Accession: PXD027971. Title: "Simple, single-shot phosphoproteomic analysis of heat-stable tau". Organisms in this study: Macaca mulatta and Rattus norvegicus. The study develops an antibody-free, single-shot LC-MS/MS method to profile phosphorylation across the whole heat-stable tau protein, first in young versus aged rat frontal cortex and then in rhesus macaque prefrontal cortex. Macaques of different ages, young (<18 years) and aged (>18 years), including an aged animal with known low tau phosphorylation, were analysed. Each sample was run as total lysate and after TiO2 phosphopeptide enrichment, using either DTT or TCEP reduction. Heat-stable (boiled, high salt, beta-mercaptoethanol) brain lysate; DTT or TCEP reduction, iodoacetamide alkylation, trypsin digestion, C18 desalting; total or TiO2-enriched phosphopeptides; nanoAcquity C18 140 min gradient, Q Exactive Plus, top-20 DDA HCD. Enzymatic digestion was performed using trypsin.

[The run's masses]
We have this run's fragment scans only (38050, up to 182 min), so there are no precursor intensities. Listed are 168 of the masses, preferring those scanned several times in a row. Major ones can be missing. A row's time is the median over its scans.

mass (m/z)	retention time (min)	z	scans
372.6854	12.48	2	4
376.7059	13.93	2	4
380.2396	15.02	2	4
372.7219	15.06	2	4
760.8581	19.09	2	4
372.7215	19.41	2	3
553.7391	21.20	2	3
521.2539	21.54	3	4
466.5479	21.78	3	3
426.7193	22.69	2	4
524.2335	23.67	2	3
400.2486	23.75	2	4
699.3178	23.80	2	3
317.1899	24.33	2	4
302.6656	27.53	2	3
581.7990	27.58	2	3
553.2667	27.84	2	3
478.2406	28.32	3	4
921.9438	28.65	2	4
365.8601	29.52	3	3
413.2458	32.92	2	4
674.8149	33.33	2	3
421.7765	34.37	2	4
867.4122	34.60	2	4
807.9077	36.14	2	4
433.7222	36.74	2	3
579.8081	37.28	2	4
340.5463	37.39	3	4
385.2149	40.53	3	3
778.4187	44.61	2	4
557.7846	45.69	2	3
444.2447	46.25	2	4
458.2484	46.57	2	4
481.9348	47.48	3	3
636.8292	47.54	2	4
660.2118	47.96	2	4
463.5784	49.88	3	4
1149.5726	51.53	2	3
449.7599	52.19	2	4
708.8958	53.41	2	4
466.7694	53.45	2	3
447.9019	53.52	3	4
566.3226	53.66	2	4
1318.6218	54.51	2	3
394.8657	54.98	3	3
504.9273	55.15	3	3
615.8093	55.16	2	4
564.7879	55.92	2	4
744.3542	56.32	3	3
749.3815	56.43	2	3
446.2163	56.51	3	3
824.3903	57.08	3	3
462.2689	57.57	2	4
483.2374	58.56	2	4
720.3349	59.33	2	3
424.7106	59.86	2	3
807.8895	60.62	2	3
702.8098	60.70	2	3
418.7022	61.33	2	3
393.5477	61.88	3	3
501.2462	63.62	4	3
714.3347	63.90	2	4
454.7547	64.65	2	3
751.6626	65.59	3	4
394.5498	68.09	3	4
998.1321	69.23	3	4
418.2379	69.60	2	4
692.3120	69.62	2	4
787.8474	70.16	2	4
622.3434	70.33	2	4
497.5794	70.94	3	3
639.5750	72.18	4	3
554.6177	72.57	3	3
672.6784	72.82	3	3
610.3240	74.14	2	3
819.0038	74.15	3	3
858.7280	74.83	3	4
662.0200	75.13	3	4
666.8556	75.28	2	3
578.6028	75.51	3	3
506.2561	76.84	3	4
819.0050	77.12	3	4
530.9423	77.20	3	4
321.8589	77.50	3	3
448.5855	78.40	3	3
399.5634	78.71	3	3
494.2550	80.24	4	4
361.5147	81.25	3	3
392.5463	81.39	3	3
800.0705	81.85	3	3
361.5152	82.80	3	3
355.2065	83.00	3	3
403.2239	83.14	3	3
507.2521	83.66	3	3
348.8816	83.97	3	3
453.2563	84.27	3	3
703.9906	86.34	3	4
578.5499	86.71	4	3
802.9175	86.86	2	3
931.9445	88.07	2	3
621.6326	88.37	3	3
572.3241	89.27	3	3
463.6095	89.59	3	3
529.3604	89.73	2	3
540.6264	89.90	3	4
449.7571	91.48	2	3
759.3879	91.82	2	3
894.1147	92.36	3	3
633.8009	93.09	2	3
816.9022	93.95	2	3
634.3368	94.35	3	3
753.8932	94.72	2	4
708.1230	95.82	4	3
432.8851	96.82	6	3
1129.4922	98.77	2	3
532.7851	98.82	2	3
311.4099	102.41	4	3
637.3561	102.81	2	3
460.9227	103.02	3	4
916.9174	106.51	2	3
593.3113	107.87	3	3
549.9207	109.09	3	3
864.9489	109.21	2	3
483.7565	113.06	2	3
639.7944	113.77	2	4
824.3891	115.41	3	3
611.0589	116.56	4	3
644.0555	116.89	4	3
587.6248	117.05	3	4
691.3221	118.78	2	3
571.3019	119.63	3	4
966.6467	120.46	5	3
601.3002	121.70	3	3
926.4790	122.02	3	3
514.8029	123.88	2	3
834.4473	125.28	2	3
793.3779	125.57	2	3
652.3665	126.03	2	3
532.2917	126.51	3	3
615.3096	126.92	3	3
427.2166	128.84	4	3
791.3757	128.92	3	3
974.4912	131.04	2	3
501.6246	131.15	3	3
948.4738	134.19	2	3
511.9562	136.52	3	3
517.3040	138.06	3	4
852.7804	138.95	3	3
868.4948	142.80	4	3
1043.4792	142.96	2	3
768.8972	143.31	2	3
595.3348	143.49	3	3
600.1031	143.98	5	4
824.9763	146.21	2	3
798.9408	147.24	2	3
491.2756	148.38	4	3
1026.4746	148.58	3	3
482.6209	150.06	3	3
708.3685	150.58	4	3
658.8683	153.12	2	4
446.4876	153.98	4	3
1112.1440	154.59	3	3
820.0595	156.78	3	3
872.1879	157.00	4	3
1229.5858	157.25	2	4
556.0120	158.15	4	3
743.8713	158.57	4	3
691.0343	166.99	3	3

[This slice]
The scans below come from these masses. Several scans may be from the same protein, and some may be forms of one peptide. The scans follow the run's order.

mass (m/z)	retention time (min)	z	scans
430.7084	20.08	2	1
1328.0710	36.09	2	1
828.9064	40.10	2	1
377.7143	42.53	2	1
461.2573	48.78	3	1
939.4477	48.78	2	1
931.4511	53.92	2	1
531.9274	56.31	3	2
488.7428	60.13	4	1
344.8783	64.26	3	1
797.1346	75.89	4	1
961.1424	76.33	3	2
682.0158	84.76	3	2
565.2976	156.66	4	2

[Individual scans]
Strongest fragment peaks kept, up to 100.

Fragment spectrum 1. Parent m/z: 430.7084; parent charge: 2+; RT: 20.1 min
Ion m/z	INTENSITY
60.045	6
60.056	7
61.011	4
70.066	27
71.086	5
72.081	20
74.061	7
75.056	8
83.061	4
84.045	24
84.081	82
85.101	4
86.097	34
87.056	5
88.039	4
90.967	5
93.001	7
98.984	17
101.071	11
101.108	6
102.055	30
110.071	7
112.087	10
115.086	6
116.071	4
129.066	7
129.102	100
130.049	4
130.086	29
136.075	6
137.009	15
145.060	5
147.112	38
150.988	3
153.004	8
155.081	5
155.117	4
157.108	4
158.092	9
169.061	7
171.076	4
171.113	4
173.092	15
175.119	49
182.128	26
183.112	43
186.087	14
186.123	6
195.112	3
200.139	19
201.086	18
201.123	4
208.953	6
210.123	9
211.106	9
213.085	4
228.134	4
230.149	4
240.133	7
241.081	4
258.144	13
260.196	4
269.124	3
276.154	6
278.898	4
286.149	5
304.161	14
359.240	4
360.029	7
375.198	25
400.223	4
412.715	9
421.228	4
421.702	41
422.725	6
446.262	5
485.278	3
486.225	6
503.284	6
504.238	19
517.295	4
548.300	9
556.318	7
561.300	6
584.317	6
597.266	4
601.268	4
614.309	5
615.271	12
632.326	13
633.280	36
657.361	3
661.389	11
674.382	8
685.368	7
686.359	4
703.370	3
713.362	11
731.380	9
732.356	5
First choice: QVEEAER
Estimated confidence: 99%
Source protein: Plectin (PLEC, F7ABN9)
Ions assigned:
ion	m/z
imm. V	72.081
imm. E-H2O	84.045
a1	101.071
imm. E	102.055
imm. R-NH3	112.087
y1-H2O	157.108
y1-NH3	158.092
y1	175.119
a2	200.139
b2-H2O	210.123
b2-NH3	211.106
b2	228.134
y2-H2O	286.149
y2	304.161
y3	375.198
precursor-H2O^2	421.702
b4	486.225
y4	504.238
y5-H2O	615.271
y5	633.280
y6	732.356

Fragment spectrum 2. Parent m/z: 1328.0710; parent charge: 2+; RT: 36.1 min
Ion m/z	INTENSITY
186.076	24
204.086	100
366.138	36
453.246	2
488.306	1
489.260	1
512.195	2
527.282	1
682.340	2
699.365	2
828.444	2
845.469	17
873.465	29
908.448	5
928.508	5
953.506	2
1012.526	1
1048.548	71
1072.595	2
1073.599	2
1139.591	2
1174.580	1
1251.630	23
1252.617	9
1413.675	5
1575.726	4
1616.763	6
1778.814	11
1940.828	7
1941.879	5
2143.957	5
First choice: not identified

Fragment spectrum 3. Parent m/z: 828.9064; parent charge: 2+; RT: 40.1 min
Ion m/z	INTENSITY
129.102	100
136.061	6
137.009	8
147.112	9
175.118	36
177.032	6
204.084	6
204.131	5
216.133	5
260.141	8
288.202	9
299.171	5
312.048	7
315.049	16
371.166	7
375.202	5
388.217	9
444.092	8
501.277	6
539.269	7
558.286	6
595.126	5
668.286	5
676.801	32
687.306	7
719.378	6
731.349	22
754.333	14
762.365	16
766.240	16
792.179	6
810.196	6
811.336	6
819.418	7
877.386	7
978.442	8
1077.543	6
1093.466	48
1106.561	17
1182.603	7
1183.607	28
First choice: none found

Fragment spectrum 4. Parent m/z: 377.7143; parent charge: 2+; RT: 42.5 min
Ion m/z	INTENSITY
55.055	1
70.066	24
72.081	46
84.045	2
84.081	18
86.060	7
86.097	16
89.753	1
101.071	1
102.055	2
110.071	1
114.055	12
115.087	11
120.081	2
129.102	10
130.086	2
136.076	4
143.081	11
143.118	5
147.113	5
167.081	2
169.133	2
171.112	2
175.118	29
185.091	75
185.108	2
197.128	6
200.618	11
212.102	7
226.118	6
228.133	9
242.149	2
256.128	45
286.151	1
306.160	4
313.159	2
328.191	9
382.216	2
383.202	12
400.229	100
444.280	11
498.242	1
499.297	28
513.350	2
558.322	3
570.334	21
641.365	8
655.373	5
First choice: (ac)-AAAVPQR
Estimated confidence: 99%
Source protein: peptidylprolyl isomerase (FKBP3, A0A1D5RJL3)
Ions assigned:
ion	m/z
imm. P	70.066
imm. V	72.081
imm. Q-NH3	84.045
a1	86.060
imm. Q	101.071
b1	114.055
AA-CO internal	115.087
AA internal	143.081
AV-CO internal	143.118
b2-H2O	167.081
VP-CO internal	169.133
AV internal	171.112
y1	175.118
b2	185.091
VP internal	197.128
PQ internal	226.118
a3	228.133
AAV internal	242.149
b3	256.128
y2-NH3	286.151
y3-H2O	382.216
y3-NH3	383.202
y3	400.229
y4	499.297
y5	570.334
y6	641.365

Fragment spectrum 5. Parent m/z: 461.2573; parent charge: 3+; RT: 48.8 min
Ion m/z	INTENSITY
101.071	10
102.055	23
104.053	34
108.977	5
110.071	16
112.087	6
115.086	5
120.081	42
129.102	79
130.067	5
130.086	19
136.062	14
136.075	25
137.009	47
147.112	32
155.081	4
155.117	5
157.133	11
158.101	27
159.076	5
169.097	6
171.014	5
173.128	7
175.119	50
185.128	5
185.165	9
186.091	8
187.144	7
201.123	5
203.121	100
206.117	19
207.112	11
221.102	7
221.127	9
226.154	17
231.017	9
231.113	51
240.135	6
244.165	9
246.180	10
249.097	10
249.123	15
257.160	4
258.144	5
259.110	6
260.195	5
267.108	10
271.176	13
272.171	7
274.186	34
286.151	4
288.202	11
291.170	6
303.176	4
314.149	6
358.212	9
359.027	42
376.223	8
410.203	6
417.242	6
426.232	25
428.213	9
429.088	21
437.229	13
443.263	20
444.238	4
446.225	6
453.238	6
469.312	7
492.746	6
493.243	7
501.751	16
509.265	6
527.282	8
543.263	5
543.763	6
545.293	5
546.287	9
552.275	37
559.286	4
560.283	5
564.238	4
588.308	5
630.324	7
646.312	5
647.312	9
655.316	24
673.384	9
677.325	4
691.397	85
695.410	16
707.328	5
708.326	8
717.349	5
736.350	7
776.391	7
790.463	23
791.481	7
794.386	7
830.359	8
First choice: unidentified

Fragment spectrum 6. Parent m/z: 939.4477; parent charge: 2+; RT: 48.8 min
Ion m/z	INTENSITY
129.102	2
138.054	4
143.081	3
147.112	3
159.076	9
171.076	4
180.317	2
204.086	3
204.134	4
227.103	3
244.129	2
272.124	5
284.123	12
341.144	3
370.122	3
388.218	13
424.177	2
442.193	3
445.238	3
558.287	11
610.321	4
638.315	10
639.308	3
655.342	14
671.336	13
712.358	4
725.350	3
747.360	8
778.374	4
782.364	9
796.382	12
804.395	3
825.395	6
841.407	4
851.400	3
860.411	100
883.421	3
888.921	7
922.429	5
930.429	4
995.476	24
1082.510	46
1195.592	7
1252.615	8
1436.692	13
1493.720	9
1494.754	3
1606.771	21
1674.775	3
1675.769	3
First choice: TGP(ox)P(ox)GPSGISGP(ox)P(ox)GPP(ox)GPSGK
Estimated confidence: 70%
Next best: TGP(ox)P(ox)GPSGISGPP(ox)GP(ox)P(ox)GPSGK (prob. 5%); something unlisted (prob. 25%)
Positional isomers that this scan does not fully resolve.
Source protein: Collagen alpha-2(I) chain (COL1A2, H9Z2D1), if the peptide is right
Ions assigned for the leading candidate:
ion	m/z
y1-H2O	129.102
GP(ox)-CO internal	143.081
y1	147.112
b2	159.076
GP(ox) internal	171.076
y2	204.134
P(ox)P(ox) internal	227.103
a3	244.129
b3	272.124
GP(ox)P(ox) internal	284.123
GP(ox)P(ox)G internal	341.144
y4	388.218
b5-H2O	424.177
b5	442.193
y5	445.238
y6	558.287
y7-NH3	638.315
y7	655.342
y8	712.358
y17^2	747.360
b9-H2O	778.374
b9	796.382
y19-H2O^2	851.400
y19^2	860.411
b10	883.421
y20^2	888.921
b11-H2O	922.429
precursor-H2O^2	930.429
y11	995.476
y12	1082.510
y13	1195.592
y14	1252.615
y16	1436.692
y17	1493.720
y18	1606.771
b19	1674.775
b19+i	1675.769

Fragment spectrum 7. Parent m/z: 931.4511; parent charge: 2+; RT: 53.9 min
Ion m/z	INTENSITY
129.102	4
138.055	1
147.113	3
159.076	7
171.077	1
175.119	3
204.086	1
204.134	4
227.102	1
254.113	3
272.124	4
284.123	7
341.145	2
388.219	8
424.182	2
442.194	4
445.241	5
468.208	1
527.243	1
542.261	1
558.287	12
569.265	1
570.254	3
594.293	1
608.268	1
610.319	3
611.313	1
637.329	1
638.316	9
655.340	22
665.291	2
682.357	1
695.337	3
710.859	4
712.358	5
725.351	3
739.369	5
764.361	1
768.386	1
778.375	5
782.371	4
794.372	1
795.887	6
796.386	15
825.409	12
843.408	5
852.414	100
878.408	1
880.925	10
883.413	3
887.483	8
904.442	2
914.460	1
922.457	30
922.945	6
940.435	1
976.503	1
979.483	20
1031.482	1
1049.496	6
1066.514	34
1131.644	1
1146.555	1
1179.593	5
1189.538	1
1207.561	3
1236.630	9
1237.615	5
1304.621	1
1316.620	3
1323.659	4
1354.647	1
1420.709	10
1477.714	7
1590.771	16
First choice: TGP(ox)P(ox)GPSGISGPP(ox)GPP(ox)GPSGK
Estimated confidence: 90%
Source protein: Collagen alpha-2(I) chain (COL1A2, H9Z2D1)
Ions assigned:
ion	m/z
y1-H2O	129.102
y1	147.113
b2	159.076
GP(ox) internal	171.077
y2	204.134
P(ox)P(ox) internal	227.102
b3-H2O	254.113
b3	272.124
GP(ox)P(ox) internal	284.123
GP(ox)P(ox)G internal	341.145
y4	388.219
b5-H2O	424.182
b5	442.194
y5	445.241
P(ox)P(ox)GPS internal	468.208
y6	558.287
b7-H2O	608.268
y7-H2O	637.329
y7-NH3	638.316
y7	655.340
b8-H2O	665.291
y8-NH3	695.337
y16^2	710.859
y8	712.358
y17^2	739.369
a9	768.386
b9-H2O	778.375
y18^2	795.887
b9	796.386
y9	825.409
y19-H2O^2	843.408
y19^2	852.414
y20^2	880.925
b10	883.413
y10-H2O	904.442
y10	922.457
precursor-NH3^2	922.945
b11	940.435
y11	979.483
y12-NH3	1049.496
y12	1066.514
y13	1179.593
b14-H2O	1189.538
b14	1207.561
y14	1236.630
b15	1304.621
y15	1323.659
y16	1420.709
y17	1477.714
y18	1590.771

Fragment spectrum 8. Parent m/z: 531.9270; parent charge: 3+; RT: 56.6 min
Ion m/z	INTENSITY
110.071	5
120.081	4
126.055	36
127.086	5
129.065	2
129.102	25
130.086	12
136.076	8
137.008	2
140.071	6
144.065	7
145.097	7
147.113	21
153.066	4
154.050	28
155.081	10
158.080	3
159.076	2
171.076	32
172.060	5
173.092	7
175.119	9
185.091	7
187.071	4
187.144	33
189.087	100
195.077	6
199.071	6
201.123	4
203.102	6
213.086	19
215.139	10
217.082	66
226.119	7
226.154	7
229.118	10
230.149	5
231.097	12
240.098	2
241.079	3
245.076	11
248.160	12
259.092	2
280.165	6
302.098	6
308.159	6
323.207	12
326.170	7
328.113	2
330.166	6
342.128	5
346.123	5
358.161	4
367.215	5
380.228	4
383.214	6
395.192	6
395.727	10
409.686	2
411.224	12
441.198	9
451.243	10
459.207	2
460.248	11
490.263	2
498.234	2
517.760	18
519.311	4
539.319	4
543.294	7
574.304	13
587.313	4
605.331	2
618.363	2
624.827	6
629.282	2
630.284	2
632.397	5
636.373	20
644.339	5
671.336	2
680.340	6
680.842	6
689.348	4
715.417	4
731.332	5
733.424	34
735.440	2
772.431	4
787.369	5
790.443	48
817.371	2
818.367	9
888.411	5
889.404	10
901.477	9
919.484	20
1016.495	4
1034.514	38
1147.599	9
First choice: SEETLDEGPPKYTK
Estimated confidence: 99%
Source protein: peptidylprolyl isomerase (FKBP3, A0A1D5RJL3)
Ions assigned:
ion	m/z
GP-CO internal	127.086
y1-H2O	129.102
y1-NH3	130.086
imm. Y	136.076
y1	147.113
GP internal	155.081
EG-CO internal	159.076
EG internal	187.071
TL-CO internal	187.144
a2	189.087
b2-H2O	199.071
LD-CO internal	201.123
ET-CO internal	203.102
ET-H2O internal	213.086
TL internal	215.139
b2	217.082
PK internal	226.154
LD internal	229.118
y2-H2O	230.149
ET internal	231.097
EE-H2O internal	241.079
DE internal	245.076
y2	248.160
EE internal	259.092
DEG internal	302.098
PPK internal	323.207
b3-H2O	328.113
TLD internal	330.166
b3	346.123
LDE internal	358.161
y6^2	367.215
GPPK internal	380.228
y7^2	395.727
y3	411.224
y8-H2O^2	451.243
ETLD internal	459.207
y8^2	460.248
PKYT internal	490.263
y9^2	517.760
y4	539.319
y10^2	574.304
y5-H2O	618.363
y11^2	624.827
y5	636.373
y12-H2O^2	680.340
y12-H2O^2+i	680.842
y12^2	689.348
y6-H2O	715.417
y6	733.424
y7-H2O	772.431
y7	790.443
y8-H2O	901.477
y8	919.484
y9-H2O	1016.495
y9	1034.514
y10	1147.599

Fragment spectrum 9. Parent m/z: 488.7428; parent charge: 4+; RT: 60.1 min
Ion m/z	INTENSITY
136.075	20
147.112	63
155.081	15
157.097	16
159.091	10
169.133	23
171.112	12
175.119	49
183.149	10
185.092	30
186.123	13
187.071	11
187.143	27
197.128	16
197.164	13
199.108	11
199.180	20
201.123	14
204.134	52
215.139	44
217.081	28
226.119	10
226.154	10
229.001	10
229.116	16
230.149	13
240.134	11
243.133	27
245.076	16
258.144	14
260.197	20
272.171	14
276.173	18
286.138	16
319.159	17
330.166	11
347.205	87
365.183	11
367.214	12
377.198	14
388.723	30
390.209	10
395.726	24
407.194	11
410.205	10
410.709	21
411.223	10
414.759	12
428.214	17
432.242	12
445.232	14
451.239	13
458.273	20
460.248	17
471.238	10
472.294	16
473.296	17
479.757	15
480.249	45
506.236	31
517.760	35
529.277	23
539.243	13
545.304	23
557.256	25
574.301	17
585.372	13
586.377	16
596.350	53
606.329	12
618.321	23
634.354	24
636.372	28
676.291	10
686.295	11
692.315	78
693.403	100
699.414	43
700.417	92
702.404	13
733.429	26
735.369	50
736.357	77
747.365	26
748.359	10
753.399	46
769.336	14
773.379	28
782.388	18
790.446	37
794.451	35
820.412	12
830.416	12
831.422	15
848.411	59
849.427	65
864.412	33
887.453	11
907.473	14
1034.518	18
Against scan 8, the neutral mass is about 358.18 Da heavier. Recurring here: scan 8's y6, y6^2, y7, y7^2, y8^2, y9, y9^2 and y10^2.
First choice: ETKSEETLDEGPPKYTK
Estimated confidence: 98%
Source protein: peptidylprolyl isomerase (FKBP3, A0A1D5RJL3)
Ions assigned:
ion	m/z
imm. Y	136.075
y1	147.112
y2-H2O	230.149
y6^2	367.214
y7^2	395.726
y3	411.223
b4-H2O	428.214
y8-H2O^2	451.239
y8^2	460.248
y9^2	517.760
b5-H2O	557.256
y10^2	574.301
y5	636.372
b6-H2O	686.295
y6	733.429
y7	790.446
y9	1034.518

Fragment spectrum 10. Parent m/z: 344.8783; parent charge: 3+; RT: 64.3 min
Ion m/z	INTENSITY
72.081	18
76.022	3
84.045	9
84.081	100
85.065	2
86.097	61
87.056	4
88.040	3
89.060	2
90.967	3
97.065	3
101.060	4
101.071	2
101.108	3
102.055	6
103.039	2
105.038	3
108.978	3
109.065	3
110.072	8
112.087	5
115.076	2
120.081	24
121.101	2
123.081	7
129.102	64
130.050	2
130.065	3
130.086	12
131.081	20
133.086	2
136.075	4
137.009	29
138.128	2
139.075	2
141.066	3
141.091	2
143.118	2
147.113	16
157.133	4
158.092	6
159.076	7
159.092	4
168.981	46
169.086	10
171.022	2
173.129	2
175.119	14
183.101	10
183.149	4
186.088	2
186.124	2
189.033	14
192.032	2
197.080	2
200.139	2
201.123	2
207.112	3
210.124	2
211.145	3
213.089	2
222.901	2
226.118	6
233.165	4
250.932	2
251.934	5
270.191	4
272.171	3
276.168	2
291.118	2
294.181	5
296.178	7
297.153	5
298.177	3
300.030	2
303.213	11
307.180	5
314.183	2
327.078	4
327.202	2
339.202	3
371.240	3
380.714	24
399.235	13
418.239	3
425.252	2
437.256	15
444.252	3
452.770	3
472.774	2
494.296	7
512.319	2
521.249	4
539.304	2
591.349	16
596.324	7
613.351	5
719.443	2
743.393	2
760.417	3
First choice: KNAKPLSFK
Estimated confidence: 99%
Source protein: peptidylprolyl isomerase (FKBP3, A0A1D5RJL3)
Ions assigned:
ion	m/z
imm. K-NH3	84.081
imm. L/I	86.097
imm. N	87.056
a1	101.108
imm. F	120.081
y1-H2O	129.102
y1-NH3	130.086
y1	147.113
b2-NH3	226.118
y2-H2O	276.168
y2	294.181
y5^2	296.178
b3-NH3	297.153
PLS internal	298.177
b3	314.183
precursor-NH3^3	339.202
b4-NH3	425.252
y8-NH3^2	444.252
y8^2	452.770
y4	494.296
y5	591.349
y6	719.443

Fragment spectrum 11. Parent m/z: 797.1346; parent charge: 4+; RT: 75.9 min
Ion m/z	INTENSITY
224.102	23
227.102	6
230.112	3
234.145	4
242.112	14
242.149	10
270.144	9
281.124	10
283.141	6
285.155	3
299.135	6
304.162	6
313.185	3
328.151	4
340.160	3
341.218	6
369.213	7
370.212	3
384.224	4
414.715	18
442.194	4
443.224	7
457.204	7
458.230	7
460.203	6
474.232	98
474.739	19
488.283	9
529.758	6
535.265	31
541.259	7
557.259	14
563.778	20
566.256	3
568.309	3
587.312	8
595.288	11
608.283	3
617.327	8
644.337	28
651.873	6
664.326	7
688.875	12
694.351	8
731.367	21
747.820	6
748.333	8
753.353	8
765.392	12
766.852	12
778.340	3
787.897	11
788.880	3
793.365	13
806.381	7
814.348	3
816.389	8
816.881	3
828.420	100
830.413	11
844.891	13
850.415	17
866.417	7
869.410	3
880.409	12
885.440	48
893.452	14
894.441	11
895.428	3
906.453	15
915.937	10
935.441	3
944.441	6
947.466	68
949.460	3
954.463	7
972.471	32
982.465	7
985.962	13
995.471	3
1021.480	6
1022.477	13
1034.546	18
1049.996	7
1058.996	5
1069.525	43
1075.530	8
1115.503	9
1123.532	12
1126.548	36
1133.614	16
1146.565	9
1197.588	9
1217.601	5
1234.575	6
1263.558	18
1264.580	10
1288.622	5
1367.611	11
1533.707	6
First choice: GPSGPP(ox)GPDGNKGEP(ox)GVVGAAGTAGPSGPSGLP(ox)GER
Estimated confidence: 70%
Next best: something unlisted (prob. 30%)
Source protein: Collagen alpha-2(I) chain (COL1A2, H9Z2D1), if the peptide is right
Ions assigned:
ion	m/z
b3-H2O	224.102
AGT internal	230.112
b3	242.112
P(ox)GV internal	270.144
b4-H2O	281.124
y5-H2O^2	285.155
b4	299.135
y2	304.162
GVVG internal	313.185
P(ox)GVV internal	369.213
y8^2	414.715
y9^2	443.224
y4-NH3	457.204
y4	474.232
y11^2	535.265
y12^2	563.778
b7	566.256
y5	587.312
y6	644.337
y7	731.367
b17^2	766.852
b9	778.340
b18^2	816.389
y8	828.420
b19^2	844.891
b20^2	880.409
y9	885.440
b21^2	915.937
b22-H2O^2	935.441
b22^2	944.441
y10-H2O	954.463
y10	972.471
b23-H2O^2	985.962
b24-H2O^2	1021.480
b25-H2O^2	1049.996
b25^2	1058.996
y11	1069.525
y12	1126.548
y13	1197.588
b14	1263.558

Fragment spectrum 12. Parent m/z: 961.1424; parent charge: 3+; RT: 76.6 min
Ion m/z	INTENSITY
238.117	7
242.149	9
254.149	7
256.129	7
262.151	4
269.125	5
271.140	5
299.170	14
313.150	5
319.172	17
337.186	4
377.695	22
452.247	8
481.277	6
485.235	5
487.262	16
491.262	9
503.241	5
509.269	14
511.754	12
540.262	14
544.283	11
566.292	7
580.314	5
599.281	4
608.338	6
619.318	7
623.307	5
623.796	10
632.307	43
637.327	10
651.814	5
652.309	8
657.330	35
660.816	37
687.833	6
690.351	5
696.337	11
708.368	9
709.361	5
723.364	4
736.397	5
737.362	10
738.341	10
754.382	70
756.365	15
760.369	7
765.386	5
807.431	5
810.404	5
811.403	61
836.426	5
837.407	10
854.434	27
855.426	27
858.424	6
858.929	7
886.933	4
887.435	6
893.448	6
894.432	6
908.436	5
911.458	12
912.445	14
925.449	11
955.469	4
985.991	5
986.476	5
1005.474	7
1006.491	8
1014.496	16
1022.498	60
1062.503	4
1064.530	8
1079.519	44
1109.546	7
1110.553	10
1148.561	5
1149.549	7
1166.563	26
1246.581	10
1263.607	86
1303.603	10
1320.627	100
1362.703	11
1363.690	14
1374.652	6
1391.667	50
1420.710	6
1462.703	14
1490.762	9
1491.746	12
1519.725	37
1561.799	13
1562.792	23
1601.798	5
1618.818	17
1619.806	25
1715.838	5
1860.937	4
First choice: none found

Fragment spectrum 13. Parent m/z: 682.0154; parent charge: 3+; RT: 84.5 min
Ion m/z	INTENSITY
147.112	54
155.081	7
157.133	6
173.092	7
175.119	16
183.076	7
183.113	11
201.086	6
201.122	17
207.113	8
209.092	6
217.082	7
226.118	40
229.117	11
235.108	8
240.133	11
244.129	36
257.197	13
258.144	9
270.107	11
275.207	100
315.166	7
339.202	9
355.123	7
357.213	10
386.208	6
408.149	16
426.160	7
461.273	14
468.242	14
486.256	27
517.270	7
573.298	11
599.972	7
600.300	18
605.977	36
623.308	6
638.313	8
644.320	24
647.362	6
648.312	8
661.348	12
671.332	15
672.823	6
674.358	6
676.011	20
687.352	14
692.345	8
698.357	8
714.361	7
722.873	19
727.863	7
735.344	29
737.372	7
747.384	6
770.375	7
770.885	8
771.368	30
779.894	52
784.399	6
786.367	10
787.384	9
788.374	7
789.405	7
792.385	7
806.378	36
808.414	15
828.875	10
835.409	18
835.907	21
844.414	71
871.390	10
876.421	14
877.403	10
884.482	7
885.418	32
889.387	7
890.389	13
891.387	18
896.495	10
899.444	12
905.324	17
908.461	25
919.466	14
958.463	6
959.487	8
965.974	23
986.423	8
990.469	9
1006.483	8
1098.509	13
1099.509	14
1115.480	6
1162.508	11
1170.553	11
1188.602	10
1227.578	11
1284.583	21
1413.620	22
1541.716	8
First choice: unknown

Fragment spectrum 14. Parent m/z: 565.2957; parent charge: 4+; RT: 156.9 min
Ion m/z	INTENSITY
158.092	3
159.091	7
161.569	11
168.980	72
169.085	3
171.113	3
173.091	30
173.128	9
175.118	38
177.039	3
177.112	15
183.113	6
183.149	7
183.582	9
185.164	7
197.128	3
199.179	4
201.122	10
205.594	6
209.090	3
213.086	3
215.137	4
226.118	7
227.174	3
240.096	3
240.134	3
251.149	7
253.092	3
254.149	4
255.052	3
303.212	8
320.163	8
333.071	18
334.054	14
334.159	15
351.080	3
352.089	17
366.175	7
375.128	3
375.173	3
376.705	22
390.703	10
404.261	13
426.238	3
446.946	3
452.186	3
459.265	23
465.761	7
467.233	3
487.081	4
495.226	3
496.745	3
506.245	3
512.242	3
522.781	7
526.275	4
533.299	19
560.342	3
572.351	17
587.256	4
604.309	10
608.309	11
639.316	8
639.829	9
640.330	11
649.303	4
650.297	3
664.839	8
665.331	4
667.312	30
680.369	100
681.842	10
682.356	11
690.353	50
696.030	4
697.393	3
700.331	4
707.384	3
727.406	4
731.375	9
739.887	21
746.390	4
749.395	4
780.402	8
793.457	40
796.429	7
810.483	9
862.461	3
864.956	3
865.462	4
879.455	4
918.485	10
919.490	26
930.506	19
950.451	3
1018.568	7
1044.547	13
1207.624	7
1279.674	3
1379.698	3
First choice: TANKDHLVTAYNHLFETKR
Estimated confidence: 99%
Source protein: peptidylprolyl isomerase (FKBP3, A0A1D5RJL3)
Ions assigned:
ion	m/z
y1-NH3	158.092
b2	173.091
VT-CO internal	173.128
y1	175.118
VT-H2O internal	183.113
VT internal	201.122
HL internal	251.149
DH internal	253.092
y2	303.212
b6^2	334.159
DHL internal	366.175
b7^2	390.703
y3	404.261
y7^2	465.761
NKDH internal	495.226
b5-H2O	512.242
y8^2	522.781
b10^2	526.275
y4	533.299
y9^2	604.309
a6	639.316
y10^2	639.829
y10^2+i	640.330
b6-H2O	649.303
b6-NH3	650.297
b12^2	664.839
b6	667.312
y5	680.369
y11-NH3^2	681.842
y11^2	690.353
y17^3	696.030
y12-NH3^2	731.375
y12^2	739.887
b7	780.402
y6	793.457
y13^2	796.429
y14^2	864.956
y14^2+i	865.462
b8	879.455
y7	930.506
y8	1044.547
y9	1207.624
y11	1379.698

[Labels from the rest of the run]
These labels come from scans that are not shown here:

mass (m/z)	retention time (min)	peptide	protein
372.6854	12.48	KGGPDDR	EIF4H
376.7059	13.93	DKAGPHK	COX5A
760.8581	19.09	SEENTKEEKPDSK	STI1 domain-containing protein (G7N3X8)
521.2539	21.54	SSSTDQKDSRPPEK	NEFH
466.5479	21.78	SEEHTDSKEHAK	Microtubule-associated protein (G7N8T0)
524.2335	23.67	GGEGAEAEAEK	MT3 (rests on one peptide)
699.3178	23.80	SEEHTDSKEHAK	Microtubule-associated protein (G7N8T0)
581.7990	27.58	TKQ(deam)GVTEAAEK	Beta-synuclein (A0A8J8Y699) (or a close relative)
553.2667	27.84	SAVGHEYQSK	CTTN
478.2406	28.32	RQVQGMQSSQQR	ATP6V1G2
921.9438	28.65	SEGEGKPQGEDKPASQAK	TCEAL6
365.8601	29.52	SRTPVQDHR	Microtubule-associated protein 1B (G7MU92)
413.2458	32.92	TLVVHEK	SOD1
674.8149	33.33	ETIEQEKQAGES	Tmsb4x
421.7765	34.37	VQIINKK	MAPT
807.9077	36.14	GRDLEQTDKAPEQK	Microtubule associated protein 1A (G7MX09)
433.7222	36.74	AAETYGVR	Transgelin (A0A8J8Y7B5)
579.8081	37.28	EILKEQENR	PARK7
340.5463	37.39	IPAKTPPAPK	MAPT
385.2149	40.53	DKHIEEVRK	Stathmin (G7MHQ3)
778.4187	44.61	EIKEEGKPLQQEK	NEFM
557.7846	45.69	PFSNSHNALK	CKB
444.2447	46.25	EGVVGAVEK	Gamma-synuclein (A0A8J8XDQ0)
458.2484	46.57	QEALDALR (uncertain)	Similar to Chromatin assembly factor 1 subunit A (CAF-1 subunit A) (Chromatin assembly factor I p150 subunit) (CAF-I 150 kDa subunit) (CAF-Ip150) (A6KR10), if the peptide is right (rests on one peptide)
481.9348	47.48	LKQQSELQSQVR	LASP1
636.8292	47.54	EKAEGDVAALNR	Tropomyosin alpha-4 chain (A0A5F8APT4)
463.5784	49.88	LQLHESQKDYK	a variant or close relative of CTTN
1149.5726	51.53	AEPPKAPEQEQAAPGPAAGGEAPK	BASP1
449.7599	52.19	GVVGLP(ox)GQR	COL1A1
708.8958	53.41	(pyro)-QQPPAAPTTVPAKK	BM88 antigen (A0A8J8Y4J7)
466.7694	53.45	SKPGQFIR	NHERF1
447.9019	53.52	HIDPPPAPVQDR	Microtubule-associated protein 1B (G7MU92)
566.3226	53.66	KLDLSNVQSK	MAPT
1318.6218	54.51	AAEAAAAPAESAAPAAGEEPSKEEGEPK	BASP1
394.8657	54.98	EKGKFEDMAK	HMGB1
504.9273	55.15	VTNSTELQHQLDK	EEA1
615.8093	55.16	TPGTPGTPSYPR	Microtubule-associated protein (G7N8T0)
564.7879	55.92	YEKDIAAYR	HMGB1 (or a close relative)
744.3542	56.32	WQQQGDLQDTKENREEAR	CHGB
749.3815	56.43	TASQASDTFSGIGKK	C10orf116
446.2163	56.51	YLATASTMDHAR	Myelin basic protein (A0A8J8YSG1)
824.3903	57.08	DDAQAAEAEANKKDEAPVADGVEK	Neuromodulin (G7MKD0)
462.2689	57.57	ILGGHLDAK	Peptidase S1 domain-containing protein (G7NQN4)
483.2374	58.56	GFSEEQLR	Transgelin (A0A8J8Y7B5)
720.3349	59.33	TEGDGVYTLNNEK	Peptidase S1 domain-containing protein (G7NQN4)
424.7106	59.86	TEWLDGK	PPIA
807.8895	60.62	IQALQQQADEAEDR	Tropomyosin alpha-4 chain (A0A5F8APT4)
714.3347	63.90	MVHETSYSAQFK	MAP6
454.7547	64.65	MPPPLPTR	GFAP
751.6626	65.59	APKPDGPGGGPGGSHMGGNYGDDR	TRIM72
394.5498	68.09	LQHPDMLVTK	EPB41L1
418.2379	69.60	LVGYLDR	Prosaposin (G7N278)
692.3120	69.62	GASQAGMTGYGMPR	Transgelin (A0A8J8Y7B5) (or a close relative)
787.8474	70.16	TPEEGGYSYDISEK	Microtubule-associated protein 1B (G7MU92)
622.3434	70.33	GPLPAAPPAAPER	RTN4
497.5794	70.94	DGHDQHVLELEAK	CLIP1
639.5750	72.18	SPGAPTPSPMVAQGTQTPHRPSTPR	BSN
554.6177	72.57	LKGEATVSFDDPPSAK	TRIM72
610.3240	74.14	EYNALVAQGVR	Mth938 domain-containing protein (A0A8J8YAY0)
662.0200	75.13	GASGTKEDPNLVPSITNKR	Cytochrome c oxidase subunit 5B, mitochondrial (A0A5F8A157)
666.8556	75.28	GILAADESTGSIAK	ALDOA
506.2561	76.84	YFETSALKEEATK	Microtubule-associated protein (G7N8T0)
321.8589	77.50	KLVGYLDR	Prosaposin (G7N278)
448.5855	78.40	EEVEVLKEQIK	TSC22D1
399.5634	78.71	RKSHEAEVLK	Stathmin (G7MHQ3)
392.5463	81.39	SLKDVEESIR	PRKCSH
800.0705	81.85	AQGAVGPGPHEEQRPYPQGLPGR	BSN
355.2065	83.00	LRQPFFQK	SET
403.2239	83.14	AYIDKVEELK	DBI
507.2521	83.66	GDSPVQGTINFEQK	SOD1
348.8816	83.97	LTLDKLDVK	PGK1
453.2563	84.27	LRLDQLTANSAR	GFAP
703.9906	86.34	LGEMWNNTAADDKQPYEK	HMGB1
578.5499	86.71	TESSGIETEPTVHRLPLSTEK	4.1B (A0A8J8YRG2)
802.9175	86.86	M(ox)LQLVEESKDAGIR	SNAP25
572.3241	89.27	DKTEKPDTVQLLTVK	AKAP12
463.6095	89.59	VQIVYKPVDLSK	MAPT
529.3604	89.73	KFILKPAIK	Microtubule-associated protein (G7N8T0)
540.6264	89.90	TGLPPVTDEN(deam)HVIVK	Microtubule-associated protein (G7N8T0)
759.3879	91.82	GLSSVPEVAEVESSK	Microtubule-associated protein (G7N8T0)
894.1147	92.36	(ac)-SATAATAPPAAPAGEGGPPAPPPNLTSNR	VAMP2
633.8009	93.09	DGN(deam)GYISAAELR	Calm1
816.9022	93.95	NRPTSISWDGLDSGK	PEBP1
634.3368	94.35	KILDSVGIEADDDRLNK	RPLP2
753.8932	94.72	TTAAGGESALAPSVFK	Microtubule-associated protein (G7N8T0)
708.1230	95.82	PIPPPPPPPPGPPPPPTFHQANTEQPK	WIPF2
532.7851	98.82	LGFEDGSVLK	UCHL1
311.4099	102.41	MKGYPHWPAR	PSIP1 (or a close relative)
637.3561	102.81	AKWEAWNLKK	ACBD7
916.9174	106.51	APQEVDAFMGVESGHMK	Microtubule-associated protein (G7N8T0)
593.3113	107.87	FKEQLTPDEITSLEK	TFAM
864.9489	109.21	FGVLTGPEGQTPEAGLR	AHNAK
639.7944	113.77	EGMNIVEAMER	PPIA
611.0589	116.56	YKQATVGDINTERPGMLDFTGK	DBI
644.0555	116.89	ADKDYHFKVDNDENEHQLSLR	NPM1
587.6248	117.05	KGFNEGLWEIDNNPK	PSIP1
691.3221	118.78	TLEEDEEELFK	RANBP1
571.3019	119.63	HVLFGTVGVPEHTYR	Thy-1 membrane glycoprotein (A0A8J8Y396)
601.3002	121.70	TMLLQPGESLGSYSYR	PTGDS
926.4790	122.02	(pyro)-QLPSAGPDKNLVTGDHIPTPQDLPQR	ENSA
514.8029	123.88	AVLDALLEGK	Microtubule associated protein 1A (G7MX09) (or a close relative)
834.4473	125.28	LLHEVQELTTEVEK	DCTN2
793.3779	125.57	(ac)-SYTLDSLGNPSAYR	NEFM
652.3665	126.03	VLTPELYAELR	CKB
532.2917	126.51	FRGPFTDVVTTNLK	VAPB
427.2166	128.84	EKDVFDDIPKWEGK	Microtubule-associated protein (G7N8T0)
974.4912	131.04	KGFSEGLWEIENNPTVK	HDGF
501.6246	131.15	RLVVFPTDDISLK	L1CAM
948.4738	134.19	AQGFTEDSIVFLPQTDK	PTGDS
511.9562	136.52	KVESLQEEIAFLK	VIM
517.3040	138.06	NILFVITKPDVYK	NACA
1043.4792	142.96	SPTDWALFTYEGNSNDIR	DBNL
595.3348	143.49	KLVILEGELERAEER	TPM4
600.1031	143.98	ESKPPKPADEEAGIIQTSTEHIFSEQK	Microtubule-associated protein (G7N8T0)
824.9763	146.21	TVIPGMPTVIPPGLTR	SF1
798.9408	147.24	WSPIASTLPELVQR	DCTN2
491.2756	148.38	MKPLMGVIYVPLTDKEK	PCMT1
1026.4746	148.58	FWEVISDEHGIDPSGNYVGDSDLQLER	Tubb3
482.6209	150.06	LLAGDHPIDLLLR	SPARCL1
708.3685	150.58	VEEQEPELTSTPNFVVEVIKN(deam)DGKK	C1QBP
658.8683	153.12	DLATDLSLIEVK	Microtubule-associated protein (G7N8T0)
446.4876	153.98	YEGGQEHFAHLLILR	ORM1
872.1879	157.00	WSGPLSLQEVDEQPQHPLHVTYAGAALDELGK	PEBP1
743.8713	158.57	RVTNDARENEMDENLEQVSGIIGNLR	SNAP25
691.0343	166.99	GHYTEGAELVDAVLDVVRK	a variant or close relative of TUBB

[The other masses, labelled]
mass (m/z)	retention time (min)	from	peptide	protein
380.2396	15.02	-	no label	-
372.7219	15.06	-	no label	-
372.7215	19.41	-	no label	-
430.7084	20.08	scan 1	QVEEAER	PLEC
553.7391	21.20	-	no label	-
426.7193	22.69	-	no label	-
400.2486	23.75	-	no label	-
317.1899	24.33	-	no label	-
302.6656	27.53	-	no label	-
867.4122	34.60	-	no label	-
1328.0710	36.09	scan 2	no label	-
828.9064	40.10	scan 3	no label	-
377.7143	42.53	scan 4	(ac)-AAAVPQR	FKBP3
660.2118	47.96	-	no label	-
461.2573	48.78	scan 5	no label	-
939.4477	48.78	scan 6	TGP(ox)P(ox)GPSGISGP(ox)P(ox)GPP(ox)GPSGK (uncertain)	COL1A2, if the peptide is right
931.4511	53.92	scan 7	TGP(ox)P(ox)GPSGISGPP(ox)GPP(ox)GPSGK	COL1A2
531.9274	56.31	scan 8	SEETLDEGPPKYTK	FKBP3
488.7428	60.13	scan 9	ETKSEETLDEGPPKYTK	FKBP3
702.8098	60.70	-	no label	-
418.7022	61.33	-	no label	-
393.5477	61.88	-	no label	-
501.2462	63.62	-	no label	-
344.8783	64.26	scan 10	KNAKPLSFK	FKBP3
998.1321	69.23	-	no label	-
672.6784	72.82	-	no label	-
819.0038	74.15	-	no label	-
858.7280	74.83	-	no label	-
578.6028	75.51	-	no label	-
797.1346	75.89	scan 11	GPSGPP(ox)GPDGNKGEP(ox)GVVGAAGTAGPSGPSGLP(ox)GER (uncertain)	COL1A2, if the peptide is right
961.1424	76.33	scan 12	no label	-
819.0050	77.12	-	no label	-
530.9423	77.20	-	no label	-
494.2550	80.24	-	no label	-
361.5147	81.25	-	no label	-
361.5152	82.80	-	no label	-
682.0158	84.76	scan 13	no label	-
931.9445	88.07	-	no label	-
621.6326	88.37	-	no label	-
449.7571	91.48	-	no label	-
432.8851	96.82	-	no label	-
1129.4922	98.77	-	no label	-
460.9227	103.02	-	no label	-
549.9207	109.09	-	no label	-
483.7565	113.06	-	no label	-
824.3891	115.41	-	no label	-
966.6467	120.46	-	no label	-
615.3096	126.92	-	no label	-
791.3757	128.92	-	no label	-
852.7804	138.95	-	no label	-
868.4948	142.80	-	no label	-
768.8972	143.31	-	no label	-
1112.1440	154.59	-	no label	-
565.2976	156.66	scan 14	TANKDHLVTAYNHLFETKR	FKBP3
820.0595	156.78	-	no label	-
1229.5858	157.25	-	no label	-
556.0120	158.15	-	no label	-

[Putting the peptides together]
- Scans 4, 8, 9, 10 and 14: 5 peptides of peptidylprolyl isomerase (FKBP3, A0A1D5RJL3). These scans cover residues 2-8, 53-71, 97-113 and 157-165 of its 224 residues.